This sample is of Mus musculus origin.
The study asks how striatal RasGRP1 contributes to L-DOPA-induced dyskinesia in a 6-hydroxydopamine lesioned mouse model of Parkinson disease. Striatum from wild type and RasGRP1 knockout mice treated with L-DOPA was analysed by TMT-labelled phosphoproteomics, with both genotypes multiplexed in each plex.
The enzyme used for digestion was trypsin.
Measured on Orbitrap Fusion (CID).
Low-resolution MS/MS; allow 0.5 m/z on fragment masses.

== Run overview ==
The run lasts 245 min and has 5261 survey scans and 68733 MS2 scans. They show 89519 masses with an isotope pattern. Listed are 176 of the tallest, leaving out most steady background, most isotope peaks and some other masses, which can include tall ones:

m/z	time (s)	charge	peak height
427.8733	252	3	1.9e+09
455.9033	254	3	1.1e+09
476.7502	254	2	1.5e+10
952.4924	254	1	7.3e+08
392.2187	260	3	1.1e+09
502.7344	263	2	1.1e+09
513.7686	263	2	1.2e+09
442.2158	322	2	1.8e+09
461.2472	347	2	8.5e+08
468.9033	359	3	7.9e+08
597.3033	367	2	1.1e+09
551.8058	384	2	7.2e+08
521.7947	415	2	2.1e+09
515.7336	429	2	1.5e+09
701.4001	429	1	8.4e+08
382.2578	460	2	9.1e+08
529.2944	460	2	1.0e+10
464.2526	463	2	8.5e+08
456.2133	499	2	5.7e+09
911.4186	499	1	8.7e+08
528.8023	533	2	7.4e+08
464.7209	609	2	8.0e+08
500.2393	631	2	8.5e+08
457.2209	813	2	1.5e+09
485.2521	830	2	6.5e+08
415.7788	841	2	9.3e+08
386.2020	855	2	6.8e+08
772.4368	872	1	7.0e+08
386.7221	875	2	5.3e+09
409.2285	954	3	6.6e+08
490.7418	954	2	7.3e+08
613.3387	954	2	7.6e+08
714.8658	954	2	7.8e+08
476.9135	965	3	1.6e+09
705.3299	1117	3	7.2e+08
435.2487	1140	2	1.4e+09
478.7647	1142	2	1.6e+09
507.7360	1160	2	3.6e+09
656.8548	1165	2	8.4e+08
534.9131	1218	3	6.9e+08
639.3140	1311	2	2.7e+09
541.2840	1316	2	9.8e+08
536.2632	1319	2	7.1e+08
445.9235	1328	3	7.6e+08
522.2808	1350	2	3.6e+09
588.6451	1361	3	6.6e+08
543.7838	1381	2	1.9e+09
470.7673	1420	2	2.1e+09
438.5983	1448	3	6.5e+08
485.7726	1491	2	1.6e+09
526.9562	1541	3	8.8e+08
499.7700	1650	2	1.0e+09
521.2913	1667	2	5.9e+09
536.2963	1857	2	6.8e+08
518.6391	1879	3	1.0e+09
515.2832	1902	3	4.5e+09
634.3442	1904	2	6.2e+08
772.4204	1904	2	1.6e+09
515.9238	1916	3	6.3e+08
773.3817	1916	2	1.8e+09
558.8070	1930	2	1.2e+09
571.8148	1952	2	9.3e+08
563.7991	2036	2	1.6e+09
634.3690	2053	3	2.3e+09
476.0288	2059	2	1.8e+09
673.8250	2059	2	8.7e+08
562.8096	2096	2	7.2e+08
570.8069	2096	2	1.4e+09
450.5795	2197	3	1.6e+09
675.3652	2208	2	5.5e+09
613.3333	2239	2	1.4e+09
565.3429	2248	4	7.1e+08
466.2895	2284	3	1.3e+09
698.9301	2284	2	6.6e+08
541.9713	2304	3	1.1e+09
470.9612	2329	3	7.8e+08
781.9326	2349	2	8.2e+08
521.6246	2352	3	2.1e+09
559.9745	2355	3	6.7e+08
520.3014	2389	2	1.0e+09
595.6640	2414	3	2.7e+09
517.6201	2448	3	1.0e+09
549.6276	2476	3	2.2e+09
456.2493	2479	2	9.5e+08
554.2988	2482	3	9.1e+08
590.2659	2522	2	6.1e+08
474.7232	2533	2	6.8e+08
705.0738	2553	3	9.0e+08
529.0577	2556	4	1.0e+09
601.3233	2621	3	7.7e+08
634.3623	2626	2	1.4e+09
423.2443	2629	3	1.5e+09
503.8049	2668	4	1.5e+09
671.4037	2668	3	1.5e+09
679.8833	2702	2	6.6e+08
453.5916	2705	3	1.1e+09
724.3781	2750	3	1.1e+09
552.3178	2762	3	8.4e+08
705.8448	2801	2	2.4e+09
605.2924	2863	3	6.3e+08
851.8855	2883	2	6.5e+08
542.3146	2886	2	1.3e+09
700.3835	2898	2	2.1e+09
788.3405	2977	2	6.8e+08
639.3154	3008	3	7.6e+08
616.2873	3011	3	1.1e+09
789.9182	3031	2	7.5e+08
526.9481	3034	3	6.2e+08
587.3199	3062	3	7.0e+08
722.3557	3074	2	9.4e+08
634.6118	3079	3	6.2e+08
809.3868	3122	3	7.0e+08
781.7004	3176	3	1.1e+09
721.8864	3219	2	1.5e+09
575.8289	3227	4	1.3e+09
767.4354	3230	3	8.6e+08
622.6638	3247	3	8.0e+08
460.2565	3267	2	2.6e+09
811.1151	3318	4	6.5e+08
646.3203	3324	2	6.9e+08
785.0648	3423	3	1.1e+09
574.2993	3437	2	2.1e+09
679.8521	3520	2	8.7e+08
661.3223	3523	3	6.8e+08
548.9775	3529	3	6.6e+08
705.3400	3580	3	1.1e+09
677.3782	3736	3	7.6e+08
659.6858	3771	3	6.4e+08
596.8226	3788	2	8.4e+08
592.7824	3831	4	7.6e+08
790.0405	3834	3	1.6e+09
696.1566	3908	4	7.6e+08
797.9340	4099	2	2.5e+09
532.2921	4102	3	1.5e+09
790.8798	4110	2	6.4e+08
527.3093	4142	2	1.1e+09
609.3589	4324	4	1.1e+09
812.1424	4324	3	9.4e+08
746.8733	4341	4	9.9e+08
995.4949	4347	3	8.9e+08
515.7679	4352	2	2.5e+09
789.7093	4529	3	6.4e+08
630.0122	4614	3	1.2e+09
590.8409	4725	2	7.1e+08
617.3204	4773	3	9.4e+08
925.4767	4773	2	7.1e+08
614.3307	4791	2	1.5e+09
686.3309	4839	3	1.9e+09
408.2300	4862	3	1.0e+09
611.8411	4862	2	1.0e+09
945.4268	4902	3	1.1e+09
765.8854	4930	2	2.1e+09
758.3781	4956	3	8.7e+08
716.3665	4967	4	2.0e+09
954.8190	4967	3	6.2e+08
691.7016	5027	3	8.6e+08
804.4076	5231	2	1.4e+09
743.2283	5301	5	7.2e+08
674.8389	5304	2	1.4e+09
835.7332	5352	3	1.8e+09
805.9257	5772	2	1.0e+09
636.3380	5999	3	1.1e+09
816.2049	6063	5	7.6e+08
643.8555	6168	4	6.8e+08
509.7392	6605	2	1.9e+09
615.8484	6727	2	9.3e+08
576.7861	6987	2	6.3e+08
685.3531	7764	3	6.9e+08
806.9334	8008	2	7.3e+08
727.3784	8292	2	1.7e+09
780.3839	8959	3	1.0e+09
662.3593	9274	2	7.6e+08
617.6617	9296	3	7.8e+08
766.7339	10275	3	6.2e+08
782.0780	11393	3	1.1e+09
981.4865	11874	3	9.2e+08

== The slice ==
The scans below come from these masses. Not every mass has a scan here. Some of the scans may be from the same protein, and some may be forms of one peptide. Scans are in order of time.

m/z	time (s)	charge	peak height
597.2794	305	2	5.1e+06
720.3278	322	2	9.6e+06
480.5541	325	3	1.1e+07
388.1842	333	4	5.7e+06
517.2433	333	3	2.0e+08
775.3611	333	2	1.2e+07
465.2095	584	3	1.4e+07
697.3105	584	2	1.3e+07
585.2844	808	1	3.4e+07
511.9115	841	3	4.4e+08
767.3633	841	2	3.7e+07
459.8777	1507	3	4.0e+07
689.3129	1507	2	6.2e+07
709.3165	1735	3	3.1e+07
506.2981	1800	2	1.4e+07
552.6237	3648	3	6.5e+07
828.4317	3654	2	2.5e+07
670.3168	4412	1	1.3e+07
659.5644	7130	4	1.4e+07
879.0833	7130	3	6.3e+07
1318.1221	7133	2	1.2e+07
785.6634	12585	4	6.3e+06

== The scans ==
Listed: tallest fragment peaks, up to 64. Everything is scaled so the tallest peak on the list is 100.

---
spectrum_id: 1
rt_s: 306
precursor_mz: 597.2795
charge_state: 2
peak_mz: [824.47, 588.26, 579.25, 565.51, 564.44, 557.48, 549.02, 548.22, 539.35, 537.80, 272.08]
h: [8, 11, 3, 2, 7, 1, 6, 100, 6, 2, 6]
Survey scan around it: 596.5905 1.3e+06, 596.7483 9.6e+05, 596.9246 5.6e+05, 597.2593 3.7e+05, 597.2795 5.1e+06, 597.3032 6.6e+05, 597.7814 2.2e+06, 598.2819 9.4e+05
What each peak is:
272.08 → y2
824.47 → b6-H3PO4
548.22 → precursor-H3PO4++
588.26 → precursor-H2O++
Putative peptide: [TMT6plex]-ETHSAS[Phospho]PR
Estimated probability: 45%
Close rivals: [TMT6plex]-ETHS[Phospho]ASPR, probability 5%; [TMT6plex]-ET[Phospho]HSASPR, probability 5%
Same sequence; the site is what is uncertain.

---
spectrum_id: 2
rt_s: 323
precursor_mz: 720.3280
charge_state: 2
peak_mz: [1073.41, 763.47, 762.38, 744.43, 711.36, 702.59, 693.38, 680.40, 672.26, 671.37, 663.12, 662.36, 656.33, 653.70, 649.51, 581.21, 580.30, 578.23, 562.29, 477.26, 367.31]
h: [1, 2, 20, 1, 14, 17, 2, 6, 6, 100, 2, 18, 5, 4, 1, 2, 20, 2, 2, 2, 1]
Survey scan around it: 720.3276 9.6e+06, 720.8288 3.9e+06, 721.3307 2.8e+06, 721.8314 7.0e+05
What each peak is:
477.26 → y5
762.38 → y8
580.30 → b4-H3PO4
671.37 → precursor-H3PO4++
711.36 → precursor-H2O++
581.21 → b4-H3PO4 isotope
763.47 → y8 isotope
Putative peptide: [TMT6plex]-HGSS[Phospho]PSTGASSR
Estimated probability: 80%
Close rivals: [TMT6plex]-HGS[Phospho]SPSTGASSR, probability 5%
Same sequence; the site is what is uncertain.

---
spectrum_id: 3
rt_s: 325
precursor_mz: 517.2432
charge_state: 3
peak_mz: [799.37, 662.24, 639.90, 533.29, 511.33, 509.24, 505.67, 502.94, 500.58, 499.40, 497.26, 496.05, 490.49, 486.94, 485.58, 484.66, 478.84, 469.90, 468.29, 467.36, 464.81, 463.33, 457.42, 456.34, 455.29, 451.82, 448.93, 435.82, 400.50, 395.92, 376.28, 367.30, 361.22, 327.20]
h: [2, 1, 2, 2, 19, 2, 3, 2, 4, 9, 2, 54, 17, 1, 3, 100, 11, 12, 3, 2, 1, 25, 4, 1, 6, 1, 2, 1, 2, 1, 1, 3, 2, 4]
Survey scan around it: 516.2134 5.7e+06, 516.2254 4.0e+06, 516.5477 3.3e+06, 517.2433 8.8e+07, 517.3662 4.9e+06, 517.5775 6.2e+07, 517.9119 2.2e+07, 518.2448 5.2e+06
What each peak is:
799.37 → y6
499.40 → y8++
509.24 → b6++
490.49 → y8-H2O++
455.29 → b2-H3PO4
327.20 → b4-H3PO4++
484.66 → precursor-H3PO4+++
511.33 → precursor-H2O+++
456.34 → b2-H3PO4 isotope
Putative peptide: [TMT6plex]-RS[Phospho]PTHEM[Oxidation]NPR
Estimated probability: 90%
Close rivals: [TMT6plex]-RSPT[Phospho]HEM[Oxidation]NPR, probability 5%
Same sequence; the site is what is uncertain.

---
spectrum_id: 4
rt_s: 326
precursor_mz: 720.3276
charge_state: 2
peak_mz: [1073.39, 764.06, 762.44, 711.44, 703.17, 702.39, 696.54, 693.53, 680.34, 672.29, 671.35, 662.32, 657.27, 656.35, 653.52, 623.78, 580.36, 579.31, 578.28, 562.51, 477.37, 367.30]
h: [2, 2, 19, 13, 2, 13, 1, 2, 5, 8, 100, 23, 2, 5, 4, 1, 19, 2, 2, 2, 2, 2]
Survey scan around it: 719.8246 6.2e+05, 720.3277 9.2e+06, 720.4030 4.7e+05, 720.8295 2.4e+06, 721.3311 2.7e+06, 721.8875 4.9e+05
What each peak is:
477.37 → y5
762.44 → y8
367.30 → b1
580.36 → b4-H3PO4
671.35 → precursor-H3PO4++
711.44 → precursor-H2O++
Putative peptide: [TMT6plex]-HGSS[Phospho]PSTGASSR
Estimated probability: 80%
Close rivals: [TMT6plex]-HGS[Phospho]SPSTGASSR, probability 5%
Same sequence; the site is what is uncertain.

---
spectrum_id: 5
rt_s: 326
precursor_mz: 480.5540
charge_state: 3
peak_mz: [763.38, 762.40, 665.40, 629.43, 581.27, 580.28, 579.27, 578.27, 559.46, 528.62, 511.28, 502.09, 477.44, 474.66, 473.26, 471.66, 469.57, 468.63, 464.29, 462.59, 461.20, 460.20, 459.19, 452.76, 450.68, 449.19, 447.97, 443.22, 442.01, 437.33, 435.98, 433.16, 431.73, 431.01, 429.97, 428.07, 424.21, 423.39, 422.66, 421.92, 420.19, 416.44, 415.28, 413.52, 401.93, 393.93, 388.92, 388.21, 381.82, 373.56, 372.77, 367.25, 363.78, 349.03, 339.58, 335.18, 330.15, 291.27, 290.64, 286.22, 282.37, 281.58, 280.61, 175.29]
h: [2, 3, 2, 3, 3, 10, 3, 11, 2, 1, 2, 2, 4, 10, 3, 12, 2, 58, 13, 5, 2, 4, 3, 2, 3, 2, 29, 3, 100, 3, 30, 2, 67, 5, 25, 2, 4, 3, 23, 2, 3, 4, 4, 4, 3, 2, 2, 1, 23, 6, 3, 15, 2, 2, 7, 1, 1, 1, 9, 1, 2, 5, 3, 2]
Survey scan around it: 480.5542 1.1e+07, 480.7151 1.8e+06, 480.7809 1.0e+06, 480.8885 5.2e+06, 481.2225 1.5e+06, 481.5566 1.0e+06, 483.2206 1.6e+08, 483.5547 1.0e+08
What each peak is:
420.19 → y4
578.27 → y6
762.40 → y8
381.82 → y8++
367.25 → b1
424.21 → b2
431.73 → b6++
459.19 → y5-H2O
580.28 → b4-H3PO4
290.64 → b4-H3PO4++
422.66 → b6-H2O++
433.16 → b7-H3PO4++
447.97 → precursor-H3PO4+++
474.66 → precursor-H2O+++
579.27 → y6 isotope
581.27 → b4-H3PO4 isotope
763.38 → y8 isotope
Putative peptide: [TMT6plex]-HGSS[Phospho]PSTGASSR
Estimated probability: 95%

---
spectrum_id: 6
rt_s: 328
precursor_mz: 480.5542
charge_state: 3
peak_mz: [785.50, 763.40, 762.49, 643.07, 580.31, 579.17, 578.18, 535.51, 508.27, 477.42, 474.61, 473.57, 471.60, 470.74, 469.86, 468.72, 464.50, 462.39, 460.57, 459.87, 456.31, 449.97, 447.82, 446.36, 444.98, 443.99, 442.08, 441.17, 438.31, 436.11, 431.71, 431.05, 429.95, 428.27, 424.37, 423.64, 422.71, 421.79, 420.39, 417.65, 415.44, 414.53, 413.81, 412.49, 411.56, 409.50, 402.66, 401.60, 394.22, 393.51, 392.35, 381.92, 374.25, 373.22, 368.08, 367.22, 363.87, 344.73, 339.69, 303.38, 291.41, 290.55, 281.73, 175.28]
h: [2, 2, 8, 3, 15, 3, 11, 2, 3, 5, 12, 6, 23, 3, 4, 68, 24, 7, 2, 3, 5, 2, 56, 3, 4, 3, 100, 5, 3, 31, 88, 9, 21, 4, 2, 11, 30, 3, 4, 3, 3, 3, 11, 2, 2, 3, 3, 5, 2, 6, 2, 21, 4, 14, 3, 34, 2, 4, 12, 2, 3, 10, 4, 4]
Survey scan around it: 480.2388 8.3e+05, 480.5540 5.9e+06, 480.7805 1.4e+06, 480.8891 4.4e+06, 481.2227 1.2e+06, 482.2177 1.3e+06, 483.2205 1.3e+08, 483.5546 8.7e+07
Same precursor as scan 5 and at about the same time. Recurring here: that scan's b1, b2, b6++, y4, y6, y8 and y8++.
What each peak is:
420.39 → y4
477.42 → y5
578.18 → y6
762.49 → y8
381.92 → y8++
367.22 → b1
424.37 → b2
431.71 → b6++
580.31 → b4-H3PO4
290.55 → b4-H3PO4++
422.71 → b6-H2O++
447.82 → precursor-H3PO4+++
474.61 → precursor-H2O+++
368.08 → b1 isotope
579.17 → y6 isotope
763.40 → y8 isotope
Putative peptide: [TMT6plex]-HGSS[Phospho]PSTGASSR
Estimated probability: 70%
Close rivals: [TMT6plex]-HGS[Phospho]SPSTGASSR, probability 25%
Same sequence; the site is what is uncertain.

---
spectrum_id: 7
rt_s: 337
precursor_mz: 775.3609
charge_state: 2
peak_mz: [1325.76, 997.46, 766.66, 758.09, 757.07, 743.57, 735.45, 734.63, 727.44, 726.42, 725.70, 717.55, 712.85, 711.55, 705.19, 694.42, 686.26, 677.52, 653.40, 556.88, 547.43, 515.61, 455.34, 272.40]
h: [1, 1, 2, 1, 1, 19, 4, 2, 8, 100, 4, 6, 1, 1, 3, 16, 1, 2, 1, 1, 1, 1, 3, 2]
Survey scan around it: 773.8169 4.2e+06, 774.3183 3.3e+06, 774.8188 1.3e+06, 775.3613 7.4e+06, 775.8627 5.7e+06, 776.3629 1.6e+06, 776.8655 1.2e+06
What each peak is:
272.40 → y2
455.34 → b2-H3PO4
653.40 → b4-H3PO4
726.42 → precursor-H3PO4++
Putative peptide: [TMT6plex]-RS[Phospho]PTHEM[Oxidation]NPR
Estimated probability: 90%

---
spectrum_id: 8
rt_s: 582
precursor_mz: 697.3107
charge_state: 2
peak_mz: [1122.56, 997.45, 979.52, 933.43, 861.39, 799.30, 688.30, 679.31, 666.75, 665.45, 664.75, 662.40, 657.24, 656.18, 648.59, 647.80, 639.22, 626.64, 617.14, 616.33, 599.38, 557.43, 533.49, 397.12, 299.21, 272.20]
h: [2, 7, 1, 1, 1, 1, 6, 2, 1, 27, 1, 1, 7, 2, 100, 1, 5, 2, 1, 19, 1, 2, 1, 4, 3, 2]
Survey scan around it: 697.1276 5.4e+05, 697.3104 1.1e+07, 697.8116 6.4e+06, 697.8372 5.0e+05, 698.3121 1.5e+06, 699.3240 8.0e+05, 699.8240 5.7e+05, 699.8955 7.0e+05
What each peak is:
272.20 → y2
997.45 → y8
397.12 → b1
861.39 → b5
1122.56 → b7
648.59 → precursor-H3PO4++
688.30 → precursor-H2O++
Putative peptide: [TMT6plex]-S[Phospho]PTHEM[Oxidation]NPR
Estimated probability: 99%

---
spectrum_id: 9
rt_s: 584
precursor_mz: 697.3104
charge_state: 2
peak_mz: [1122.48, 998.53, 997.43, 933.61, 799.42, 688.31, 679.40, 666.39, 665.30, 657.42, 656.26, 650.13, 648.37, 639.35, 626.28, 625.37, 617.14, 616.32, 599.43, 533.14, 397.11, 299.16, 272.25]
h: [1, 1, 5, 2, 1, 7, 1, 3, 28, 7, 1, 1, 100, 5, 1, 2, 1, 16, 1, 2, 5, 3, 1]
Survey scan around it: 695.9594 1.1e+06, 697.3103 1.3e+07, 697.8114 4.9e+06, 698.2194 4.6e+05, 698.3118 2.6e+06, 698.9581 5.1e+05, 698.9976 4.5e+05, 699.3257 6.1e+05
The same precursor as scan 8 and at about the same time. The peaks in common include scan 8's b1, b7, y2 and y8.
What each peak is:
272.25 → y2
533.14 → y4
997.43 → y8
397.11 → b1
1122.48 → b7
648.37 → precursor-H3PO4++
688.31 → precursor-H2O++
998.53 → y8 isotope
Putative peptide: [TMT6plex]-S[Phospho]PTHEM[Oxidation]NPR
Estimated probability: 99%

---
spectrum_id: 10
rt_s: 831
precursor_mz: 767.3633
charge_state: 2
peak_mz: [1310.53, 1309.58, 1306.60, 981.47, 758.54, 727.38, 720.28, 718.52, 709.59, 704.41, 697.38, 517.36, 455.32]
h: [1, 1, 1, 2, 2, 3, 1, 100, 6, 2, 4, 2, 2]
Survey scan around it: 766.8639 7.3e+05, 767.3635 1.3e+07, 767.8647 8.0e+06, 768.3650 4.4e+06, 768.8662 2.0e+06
What each peak is:
517.36 → y4
981.47 → y8
455.32 → b2-H3PO4
718.52 → precursor-H3PO4++
758.54 → precursor-H2O++
Putative peptide: [TMT6plex]-RS[Phospho]PTHEMNPR
Estimated probability: 60%

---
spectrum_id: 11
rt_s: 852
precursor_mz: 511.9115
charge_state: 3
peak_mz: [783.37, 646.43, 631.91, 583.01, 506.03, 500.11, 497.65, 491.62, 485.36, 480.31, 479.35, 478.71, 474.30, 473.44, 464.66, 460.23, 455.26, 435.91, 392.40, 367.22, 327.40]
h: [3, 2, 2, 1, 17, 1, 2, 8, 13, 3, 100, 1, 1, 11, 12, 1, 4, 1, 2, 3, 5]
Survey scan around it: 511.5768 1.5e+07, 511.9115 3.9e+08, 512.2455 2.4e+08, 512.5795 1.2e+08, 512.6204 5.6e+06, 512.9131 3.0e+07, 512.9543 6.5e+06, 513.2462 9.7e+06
What each peak is:
783.37 → y6
392.40 → y6++
491.62 → y8++
455.26 → b2-H3PO4
327.40 → b4-H3PO4++
479.35 → precursor-H3PO4+++
506.03 → precursor-H2O+++
Putative peptide: [TMT6plex]-RS[Phospho]PTHEMNPR
Estimated probability: 80%
Close rivals: [TMT6plex]-RSPT[Phospho]HEMNPR, probability 20%
Same sequence; the site is what is uncertain.

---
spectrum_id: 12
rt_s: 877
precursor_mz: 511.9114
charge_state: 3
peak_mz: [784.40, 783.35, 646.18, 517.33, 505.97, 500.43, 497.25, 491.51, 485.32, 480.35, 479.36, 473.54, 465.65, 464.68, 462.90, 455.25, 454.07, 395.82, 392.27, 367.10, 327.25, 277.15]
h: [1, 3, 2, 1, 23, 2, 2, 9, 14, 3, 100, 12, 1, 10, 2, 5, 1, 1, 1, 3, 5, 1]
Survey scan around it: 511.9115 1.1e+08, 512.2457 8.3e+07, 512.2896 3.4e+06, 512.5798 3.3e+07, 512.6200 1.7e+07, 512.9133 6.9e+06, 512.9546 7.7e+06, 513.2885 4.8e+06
What each peak is:
783.35 → y6
491.51 → y8++
455.25 → b2-H3PO4
327.25 → b4-H3PO4++
479.36 → precursor-H3PO4+++
505.97 → precursor-H2O+++
784.40 → y6 isotope
Putative peptide: [TMT6plex]-RS[Phospho]PTHEMNPR
Estimated probability: 85%

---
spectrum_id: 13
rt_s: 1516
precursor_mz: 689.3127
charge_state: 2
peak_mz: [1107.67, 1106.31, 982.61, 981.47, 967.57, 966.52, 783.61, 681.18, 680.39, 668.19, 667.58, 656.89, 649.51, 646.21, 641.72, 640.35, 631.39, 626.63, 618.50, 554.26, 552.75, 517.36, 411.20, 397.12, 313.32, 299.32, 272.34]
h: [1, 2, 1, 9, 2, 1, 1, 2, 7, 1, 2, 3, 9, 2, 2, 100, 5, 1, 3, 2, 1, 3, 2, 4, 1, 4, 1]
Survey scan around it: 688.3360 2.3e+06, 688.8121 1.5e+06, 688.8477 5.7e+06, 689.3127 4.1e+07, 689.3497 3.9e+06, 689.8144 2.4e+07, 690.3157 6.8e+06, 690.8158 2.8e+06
Compared with scan 9, this peptide measures about 16.00 Da lighter. Shared peaks include scan 9's b1. Moved by the same mass: scan 9's y4 to 517.36, y8 to 981.47.
What each peak is:
517.36 → y4
981.47 → y8
397.12 → b1
640.35 → precursor-H3PO4++
680.39 → precursor-H2O++
982.61 → y8 isotope
Putative peptide: [TMT6plex]-S[Phospho]PTHEMNPR
Estimated probability: 99%

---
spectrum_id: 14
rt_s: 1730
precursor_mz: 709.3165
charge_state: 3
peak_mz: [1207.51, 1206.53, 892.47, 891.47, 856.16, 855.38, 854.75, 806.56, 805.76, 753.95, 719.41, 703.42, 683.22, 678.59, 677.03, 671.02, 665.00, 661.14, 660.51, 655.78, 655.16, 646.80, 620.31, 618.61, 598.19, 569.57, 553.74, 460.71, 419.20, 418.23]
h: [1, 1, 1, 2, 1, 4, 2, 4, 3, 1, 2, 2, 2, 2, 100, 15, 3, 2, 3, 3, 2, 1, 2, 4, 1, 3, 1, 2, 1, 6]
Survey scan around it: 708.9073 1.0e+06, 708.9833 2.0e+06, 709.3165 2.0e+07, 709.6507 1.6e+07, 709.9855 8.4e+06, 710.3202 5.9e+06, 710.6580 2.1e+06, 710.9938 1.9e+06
What each peak is:
418.23 → y4
620.31 → y6
719.41 → y7
891.47 → y9
1206.53 → y12
569.57 → b8-H3PO4++
655.78 → b10-H3PO4++
805.76 → b13-H3PO4++
855.38 → b14-H3PO4++
677.03 → precursor-H3PO4+++
419.20 → y4 isotope
892.47 → y9 isotope
Putative peptide: [TMT6plex]-RHS[Phospho]TEGEEGDVSDVGSR
Estimated probability: 70%
Close rivals: [TMT6plex]-RHST[Phospho]EGEEGDVSDVGSR, probability 30%
Same sequence; the site is what is uncertain.

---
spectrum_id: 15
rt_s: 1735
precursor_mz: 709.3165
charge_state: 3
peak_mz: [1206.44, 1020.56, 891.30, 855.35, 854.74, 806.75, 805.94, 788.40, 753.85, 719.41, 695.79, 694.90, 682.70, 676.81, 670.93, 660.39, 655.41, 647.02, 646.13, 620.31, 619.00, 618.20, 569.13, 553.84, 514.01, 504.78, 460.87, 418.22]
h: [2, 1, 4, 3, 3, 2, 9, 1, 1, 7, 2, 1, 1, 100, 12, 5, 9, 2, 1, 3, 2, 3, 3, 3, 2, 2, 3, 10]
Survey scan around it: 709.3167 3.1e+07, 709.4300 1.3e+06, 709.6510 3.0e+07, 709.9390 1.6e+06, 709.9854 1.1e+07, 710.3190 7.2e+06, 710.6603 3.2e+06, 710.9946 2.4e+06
What each peak is:
418.22 → y4
620.31 → y6
719.41 → y7
891.30 → y9
1206.44 → y12
460.87 → b5++
553.84 → b7++
618.20 → b8++
854.74 → b13++
504.78 → b7-H3PO4++
569.13 → b8-H3PO4++
655.41 → b10-H3PO4++
805.94 → b13-H3PO4++
855.35 → b14-H3PO4++
676.81 → precursor-H3PO4+++
Putative peptide: [TMT6plex]-RHS[Phospho]TEGEEGDVSDVGSR
Estimated probability: 70%
Close rivals: [TMT6plex]-RHST[Phospho]EGEEGDVSDVGSR, probability 30%
Same sequence; the site is what is uncertain.

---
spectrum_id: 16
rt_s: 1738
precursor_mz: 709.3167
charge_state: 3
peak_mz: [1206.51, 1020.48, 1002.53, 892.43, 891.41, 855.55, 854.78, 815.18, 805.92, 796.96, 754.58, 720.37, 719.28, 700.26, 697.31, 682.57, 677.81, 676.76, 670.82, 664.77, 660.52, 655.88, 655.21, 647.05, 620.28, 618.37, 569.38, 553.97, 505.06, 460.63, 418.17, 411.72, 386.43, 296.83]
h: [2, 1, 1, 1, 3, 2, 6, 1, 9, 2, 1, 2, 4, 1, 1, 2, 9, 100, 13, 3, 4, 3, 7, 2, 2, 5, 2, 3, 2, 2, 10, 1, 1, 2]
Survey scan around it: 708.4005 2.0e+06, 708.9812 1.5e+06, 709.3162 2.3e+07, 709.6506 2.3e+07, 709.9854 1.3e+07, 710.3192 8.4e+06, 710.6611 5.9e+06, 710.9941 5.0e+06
What each peak is:
620.28 → y6
891.41 → y9
1020.48 → y10
1206.51 → y12
460.63 → b5++
553.97 → b7++
618.37 → b8++
854.78 → b13++
655.21 → b10-H3PO4++
805.92 → b13-H3PO4++
418.17 → y4 or y8++
676.76 → precursor-H3PO4+++
892.43 → y9 isotope
Putative peptide: [TMT6plex]-RHS[Phospho]TEGEEGDVSDVGSR
Estimated probability: 85%
Close rivals: [TMT6plex]-RHST[Phospho]EGEEGDVSDVGSR, probability 10%
Same sequence; the site is what is uncertain.

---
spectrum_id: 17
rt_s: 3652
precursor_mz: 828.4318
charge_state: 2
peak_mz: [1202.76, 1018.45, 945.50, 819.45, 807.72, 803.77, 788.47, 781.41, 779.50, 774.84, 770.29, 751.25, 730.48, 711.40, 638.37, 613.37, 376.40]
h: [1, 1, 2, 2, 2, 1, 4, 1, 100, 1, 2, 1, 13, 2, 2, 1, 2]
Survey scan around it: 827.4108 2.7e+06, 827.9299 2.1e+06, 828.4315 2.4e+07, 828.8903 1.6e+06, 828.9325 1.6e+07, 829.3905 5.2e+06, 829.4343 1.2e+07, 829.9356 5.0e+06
What each peak is:
638.37 → y3
1018.45 → b7
613.37 → b4-H3PO4
807.72 → b6-H3PO4
779.50 → precursor-H3PO4++
Putative peptide: [TMT6plex]-GS[Phospho]QEGHIYVK[TMT6plex]
Estimated probability: 99%

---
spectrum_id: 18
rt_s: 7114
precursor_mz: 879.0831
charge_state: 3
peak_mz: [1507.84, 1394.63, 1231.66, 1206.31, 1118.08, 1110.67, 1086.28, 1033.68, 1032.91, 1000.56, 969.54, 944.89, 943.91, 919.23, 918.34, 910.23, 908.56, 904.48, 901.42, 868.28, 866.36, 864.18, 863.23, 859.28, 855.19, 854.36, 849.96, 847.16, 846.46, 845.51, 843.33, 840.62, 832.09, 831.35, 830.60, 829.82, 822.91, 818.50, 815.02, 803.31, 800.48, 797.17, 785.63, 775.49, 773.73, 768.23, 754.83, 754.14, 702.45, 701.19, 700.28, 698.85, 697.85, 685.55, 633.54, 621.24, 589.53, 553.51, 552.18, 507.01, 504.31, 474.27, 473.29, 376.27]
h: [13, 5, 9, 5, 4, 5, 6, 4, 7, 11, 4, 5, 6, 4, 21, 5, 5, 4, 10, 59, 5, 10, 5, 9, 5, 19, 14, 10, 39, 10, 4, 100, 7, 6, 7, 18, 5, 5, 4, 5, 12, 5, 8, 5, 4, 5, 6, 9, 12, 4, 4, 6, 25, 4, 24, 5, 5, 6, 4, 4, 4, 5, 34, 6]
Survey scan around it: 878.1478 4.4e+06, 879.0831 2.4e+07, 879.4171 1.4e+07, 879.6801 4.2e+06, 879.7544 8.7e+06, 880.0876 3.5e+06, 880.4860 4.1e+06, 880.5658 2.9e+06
What each peak is:
376.27 → y1
473.29 → y2
633.54 → y3
800.48 → y4
901.42 → y5
1000.56 → y6
589.53 → b3
775.49 → b5
904.48 → b6
1231.66 → b9
1394.63 → b10
697.85 → b10++
1507.84 → b11
818.50 → b12++
868.28 → b13++
918.34 → b14++
702.45 → y4-H3PO4
1110.67 → y7-H2O
859.28 → b13-H2O++
846.46 → precursor-H3PO4+++
474.27 → y2 isotope
Putative peptide: [TMT6plex]-ETEGEEQAQYLQVTS[Phospho]C[Carbamidomethyl]PK[TMT6plex]
Estimated probability: 98%

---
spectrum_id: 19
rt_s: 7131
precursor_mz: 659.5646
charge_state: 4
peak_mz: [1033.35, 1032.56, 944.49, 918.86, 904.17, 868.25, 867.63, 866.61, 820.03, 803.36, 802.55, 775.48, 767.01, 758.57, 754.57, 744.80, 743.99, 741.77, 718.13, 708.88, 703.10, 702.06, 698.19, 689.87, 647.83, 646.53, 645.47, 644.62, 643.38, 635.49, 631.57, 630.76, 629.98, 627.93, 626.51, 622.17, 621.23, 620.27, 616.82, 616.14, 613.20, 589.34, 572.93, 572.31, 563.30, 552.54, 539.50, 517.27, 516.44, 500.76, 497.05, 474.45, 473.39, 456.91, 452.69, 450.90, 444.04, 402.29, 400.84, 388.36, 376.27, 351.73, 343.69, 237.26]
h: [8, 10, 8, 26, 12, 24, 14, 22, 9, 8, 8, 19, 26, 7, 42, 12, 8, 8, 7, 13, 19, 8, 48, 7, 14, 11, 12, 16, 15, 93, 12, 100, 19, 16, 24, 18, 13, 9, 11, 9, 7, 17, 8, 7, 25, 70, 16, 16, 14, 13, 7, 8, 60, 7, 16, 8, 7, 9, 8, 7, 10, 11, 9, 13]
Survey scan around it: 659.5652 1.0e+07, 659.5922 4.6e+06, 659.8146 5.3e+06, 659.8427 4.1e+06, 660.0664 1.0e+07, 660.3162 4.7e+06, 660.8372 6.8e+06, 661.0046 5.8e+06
Same neutral mass as scan 18, in a different charge state and at about the same time. Recurring here: scan 18's b3, b5, b10++, b13++, y1 and y2.
What each peak is:
376.27 → y1
473.39 → y2
237.26 → y2++
400.84 → y4++
500.76 → y6++
703.10 → y9++
767.01 → y10++
802.55 → y11++
866.61 → y12++
589.34 → b3
775.48 → b5
1032.56 → b7
552.54 → b8++
698.19 → b10++
754.57 → b11++
868.25 → b13++
918.86 → b14++
718.13 → y10-H3PO4++
635.49 → precursor-H3PO4++++
474.45 → y2 isotope
Putative peptide: [TMT6plex]-ETEGEEQAQYLQVTS[Phospho]C[Carbamidomethyl]PK[TMT6plex]
Estimated probability: 95%

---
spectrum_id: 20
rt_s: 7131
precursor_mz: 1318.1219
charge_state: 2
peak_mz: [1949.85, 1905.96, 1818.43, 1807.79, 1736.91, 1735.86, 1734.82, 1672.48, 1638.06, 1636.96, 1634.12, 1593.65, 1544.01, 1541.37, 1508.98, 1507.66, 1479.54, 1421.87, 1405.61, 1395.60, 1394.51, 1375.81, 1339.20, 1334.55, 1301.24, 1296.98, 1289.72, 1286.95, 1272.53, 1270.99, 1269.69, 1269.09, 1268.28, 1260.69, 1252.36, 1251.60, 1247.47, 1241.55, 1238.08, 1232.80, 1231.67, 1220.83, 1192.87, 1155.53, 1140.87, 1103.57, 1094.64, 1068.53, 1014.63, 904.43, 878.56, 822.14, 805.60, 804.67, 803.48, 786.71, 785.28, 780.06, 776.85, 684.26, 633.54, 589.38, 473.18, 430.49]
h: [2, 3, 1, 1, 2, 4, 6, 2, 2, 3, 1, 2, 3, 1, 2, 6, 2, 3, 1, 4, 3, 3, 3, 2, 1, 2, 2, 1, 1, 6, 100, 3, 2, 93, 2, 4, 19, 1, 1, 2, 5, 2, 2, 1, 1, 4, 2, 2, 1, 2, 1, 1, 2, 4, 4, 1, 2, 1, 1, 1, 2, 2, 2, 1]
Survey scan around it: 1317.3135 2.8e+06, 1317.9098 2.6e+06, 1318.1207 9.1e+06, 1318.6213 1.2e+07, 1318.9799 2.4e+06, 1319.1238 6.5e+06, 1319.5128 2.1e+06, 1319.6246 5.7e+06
The same neutral mass as scan 18, in a different charge state and at about the same time. Recurring here: scan 18's b3, b9, b10, b11 and y2.
What each peak is:
473.18 → y2
589.38 → b3
1103.57 → b8
1231.67 → b9
1394.51 → b10
1507.66 → b11
1734.82 → b13
803.48 → y5-H3PO4
1232.80 → b9 isotope
1735.86 → b13 isotope
Putative peptide: [TMT6plex]-ETEGEEQAQYLQVTS[Phospho]C[Carbamidomethyl]PK[TMT6plex]
Estimated probability: 65%
Close rivals: [TMT6plex]-ETEGEEQAQYLQVT[Phospho]SC[Carbamidomethyl]PK[TMT6plex], probability 25%
Same sequence; the site is what is uncertain.

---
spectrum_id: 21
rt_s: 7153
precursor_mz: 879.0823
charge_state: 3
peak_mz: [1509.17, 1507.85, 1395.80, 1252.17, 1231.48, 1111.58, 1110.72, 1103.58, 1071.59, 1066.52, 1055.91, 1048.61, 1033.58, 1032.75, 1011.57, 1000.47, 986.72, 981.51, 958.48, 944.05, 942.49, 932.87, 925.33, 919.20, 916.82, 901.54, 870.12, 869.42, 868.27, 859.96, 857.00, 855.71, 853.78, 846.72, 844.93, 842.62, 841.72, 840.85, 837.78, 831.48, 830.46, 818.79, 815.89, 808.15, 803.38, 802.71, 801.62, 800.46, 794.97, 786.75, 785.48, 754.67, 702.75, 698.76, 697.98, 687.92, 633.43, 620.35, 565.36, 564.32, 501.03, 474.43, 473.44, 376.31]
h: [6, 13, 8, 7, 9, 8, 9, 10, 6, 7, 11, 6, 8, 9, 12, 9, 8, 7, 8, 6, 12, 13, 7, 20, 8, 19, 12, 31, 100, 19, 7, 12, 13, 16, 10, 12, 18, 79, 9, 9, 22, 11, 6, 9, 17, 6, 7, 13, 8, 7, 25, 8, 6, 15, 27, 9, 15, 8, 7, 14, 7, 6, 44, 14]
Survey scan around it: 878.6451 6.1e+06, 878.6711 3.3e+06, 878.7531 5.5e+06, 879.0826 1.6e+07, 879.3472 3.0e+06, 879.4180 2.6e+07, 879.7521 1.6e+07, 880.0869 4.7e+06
The same precursor as scan 18. Shared peaks include that scan's b12++, b13++, y1, y2, y3, y4, y5 and y6.
What each peak is:
376.31 → y1
473.44 → y2
633.43 → y3
800.46 → y4
901.54 → y5
1000.47 → y6
501.03 → y6++
1103.58 → b8
697.98 → b10++
1507.85 → b11
754.67 → b11++
818.79 → b12++
868.27 → b13++
986.72 → y14-H2O++
846.72 → precursor-H3PO4+++
474.43 → y2 isotope
801.62 → y4 isotope
Putative peptide: [TMT6plex]-ETEGEEQAQYLQVTS[Phospho]C[Carbamidomethyl]PK[TMT6plex]
Estimated probability: 85%
Close rivals: [TMT6plex]-ETEGEEQAQYLQVT[Phospho]SC[Carbamidomethyl]PK[TMT6plex], probability 15%
Same sequence; the site is what is uncertain.

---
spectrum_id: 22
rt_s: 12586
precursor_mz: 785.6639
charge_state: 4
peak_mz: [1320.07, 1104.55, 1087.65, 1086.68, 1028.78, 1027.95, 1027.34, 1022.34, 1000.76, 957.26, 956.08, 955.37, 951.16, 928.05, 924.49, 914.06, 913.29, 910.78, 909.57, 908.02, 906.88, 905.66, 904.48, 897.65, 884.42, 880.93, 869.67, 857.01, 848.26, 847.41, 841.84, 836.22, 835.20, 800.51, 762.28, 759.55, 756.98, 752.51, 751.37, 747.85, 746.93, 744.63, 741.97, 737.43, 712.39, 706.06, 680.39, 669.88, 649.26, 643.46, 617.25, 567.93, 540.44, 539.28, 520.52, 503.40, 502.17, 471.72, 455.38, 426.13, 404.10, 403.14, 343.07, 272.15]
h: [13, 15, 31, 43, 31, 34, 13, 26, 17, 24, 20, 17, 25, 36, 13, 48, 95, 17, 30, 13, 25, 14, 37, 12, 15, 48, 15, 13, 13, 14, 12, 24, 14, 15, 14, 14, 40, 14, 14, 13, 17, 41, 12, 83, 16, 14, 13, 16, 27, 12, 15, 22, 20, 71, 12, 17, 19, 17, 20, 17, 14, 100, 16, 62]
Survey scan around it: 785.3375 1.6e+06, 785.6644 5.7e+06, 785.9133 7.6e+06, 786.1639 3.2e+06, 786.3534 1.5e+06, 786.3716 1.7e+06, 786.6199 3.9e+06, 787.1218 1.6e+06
What each peak is:
272.15 → y2
403.14 → y3
502.17 → y4
617.25 → y5
847.41 → y7
1027.95 → y18++
343.07 → b1
539.28 → b3
1086.68 → b8
955.37 → b16++
1320.07 → b22++ or b23-H3PO4++
404.10 → y3 isotope
540.44 → b3 isotope
1087.65 → b8 isotope
Putative peptide: [TMT6plex]-IPVPSS[Phospho]PVPIATIDLVQQQTEDVMPR
Estimated probability: 70%
Close rivals: [TMT6plex]-IPVPS[Phospho]SPVPIATIDLVQQQTEDVMPR, probability 15%
Same sequence; the site is what is uncertain.

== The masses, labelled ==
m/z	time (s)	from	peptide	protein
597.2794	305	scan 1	[TMT6plex]-ETHSAS[Phospho]PR (only a guess)	Mfsd6 (or a close relative), if the peptide is right
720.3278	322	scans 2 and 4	[TMT6plex]-HGSS[Phospho]PSTGASSR (site uncertain)	Fbxo41
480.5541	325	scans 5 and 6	[TMT6plex]-HGSS[Phospho]PSTGASSR	Fbxo41
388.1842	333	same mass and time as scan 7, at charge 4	[TMT6plex]-RS[Phospho]PTHEM[Oxidation]NPR	Opalin
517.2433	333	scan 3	[TMT6plex]-RS[Phospho]PTHEM[Oxidation]NPR (site uncertain)	Opalin
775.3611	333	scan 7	[TMT6plex]-RS[Phospho]PTHEM[Oxidation]NPR	Opalin
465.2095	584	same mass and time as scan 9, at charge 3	[TMT6plex]-S[Phospho]PTHEM[Oxidation]NPR	Opalin
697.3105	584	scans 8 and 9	[TMT6plex]-S[Phospho]PTHEM[Oxidation]NPR	Opalin
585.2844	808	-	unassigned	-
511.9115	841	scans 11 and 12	[TMT6plex]-RS[Phospho]PTHEMNPR	Opalin
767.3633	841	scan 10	[TMT6plex]-RS[Phospho]PTHEMNPR (uncertain)	Opalin, if the peptide is right
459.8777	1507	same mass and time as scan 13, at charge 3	[TMT6plex]-S[Phospho]PTHEMNPR	Opalin
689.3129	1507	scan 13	[TMT6plex]-S[Phospho]PTHEMNPR	Opalin
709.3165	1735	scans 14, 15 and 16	[TMT6plex]-RHS[Phospho]TEGEEGDVSDVGSR (site uncertain)	Fbxo41
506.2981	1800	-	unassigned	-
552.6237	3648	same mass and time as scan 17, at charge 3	[TMT6plex]-GS[Phospho]QEGHIYVK[TMT6plex]	Opalin
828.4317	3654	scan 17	[TMT6plex]-GS[Phospho]QEGHIYVK[TMT6plex]	Opalin
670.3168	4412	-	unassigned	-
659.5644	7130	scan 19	[TMT6plex]-ETEGEEQAQYLQVTS[Phospho]C[Carbamidomethyl]PK[TMT6plex]	Kcna2
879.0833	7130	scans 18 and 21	[TMT6plex]-ETEGEEQAQYLQVTS[Phospho]C[Carbamidomethyl]PK[TMT6plex]	Kcna2
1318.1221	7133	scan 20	[TMT6plex]-ETEGEEQAQYLQVTS[Phospho]C[Carbamidomethyl]PK[TMT6plex] (site uncertain)	Kcna2
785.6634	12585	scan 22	[TMT6plex]-IPVPSS[Phospho]PVPIATIDLVQQQTEDVMPR (site uncertain)	Mfsd6 (or a close relative)

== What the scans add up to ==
- Scans 2, 4, 5, 6, 14, 15 and 16: 2 peptides of F-box only protein 41 (Fbxo41, Q6NS60). These scans cover residues 393-404 and 474-490 of its 873 residues.
- Scans 3, 7, 8, 9, 11, 12, 13 and 17: 3 peptides of Opalin (Opalin, Q7M750). These scans cover residues 89-108 of its 143 residues. Scan 10 may belong here too.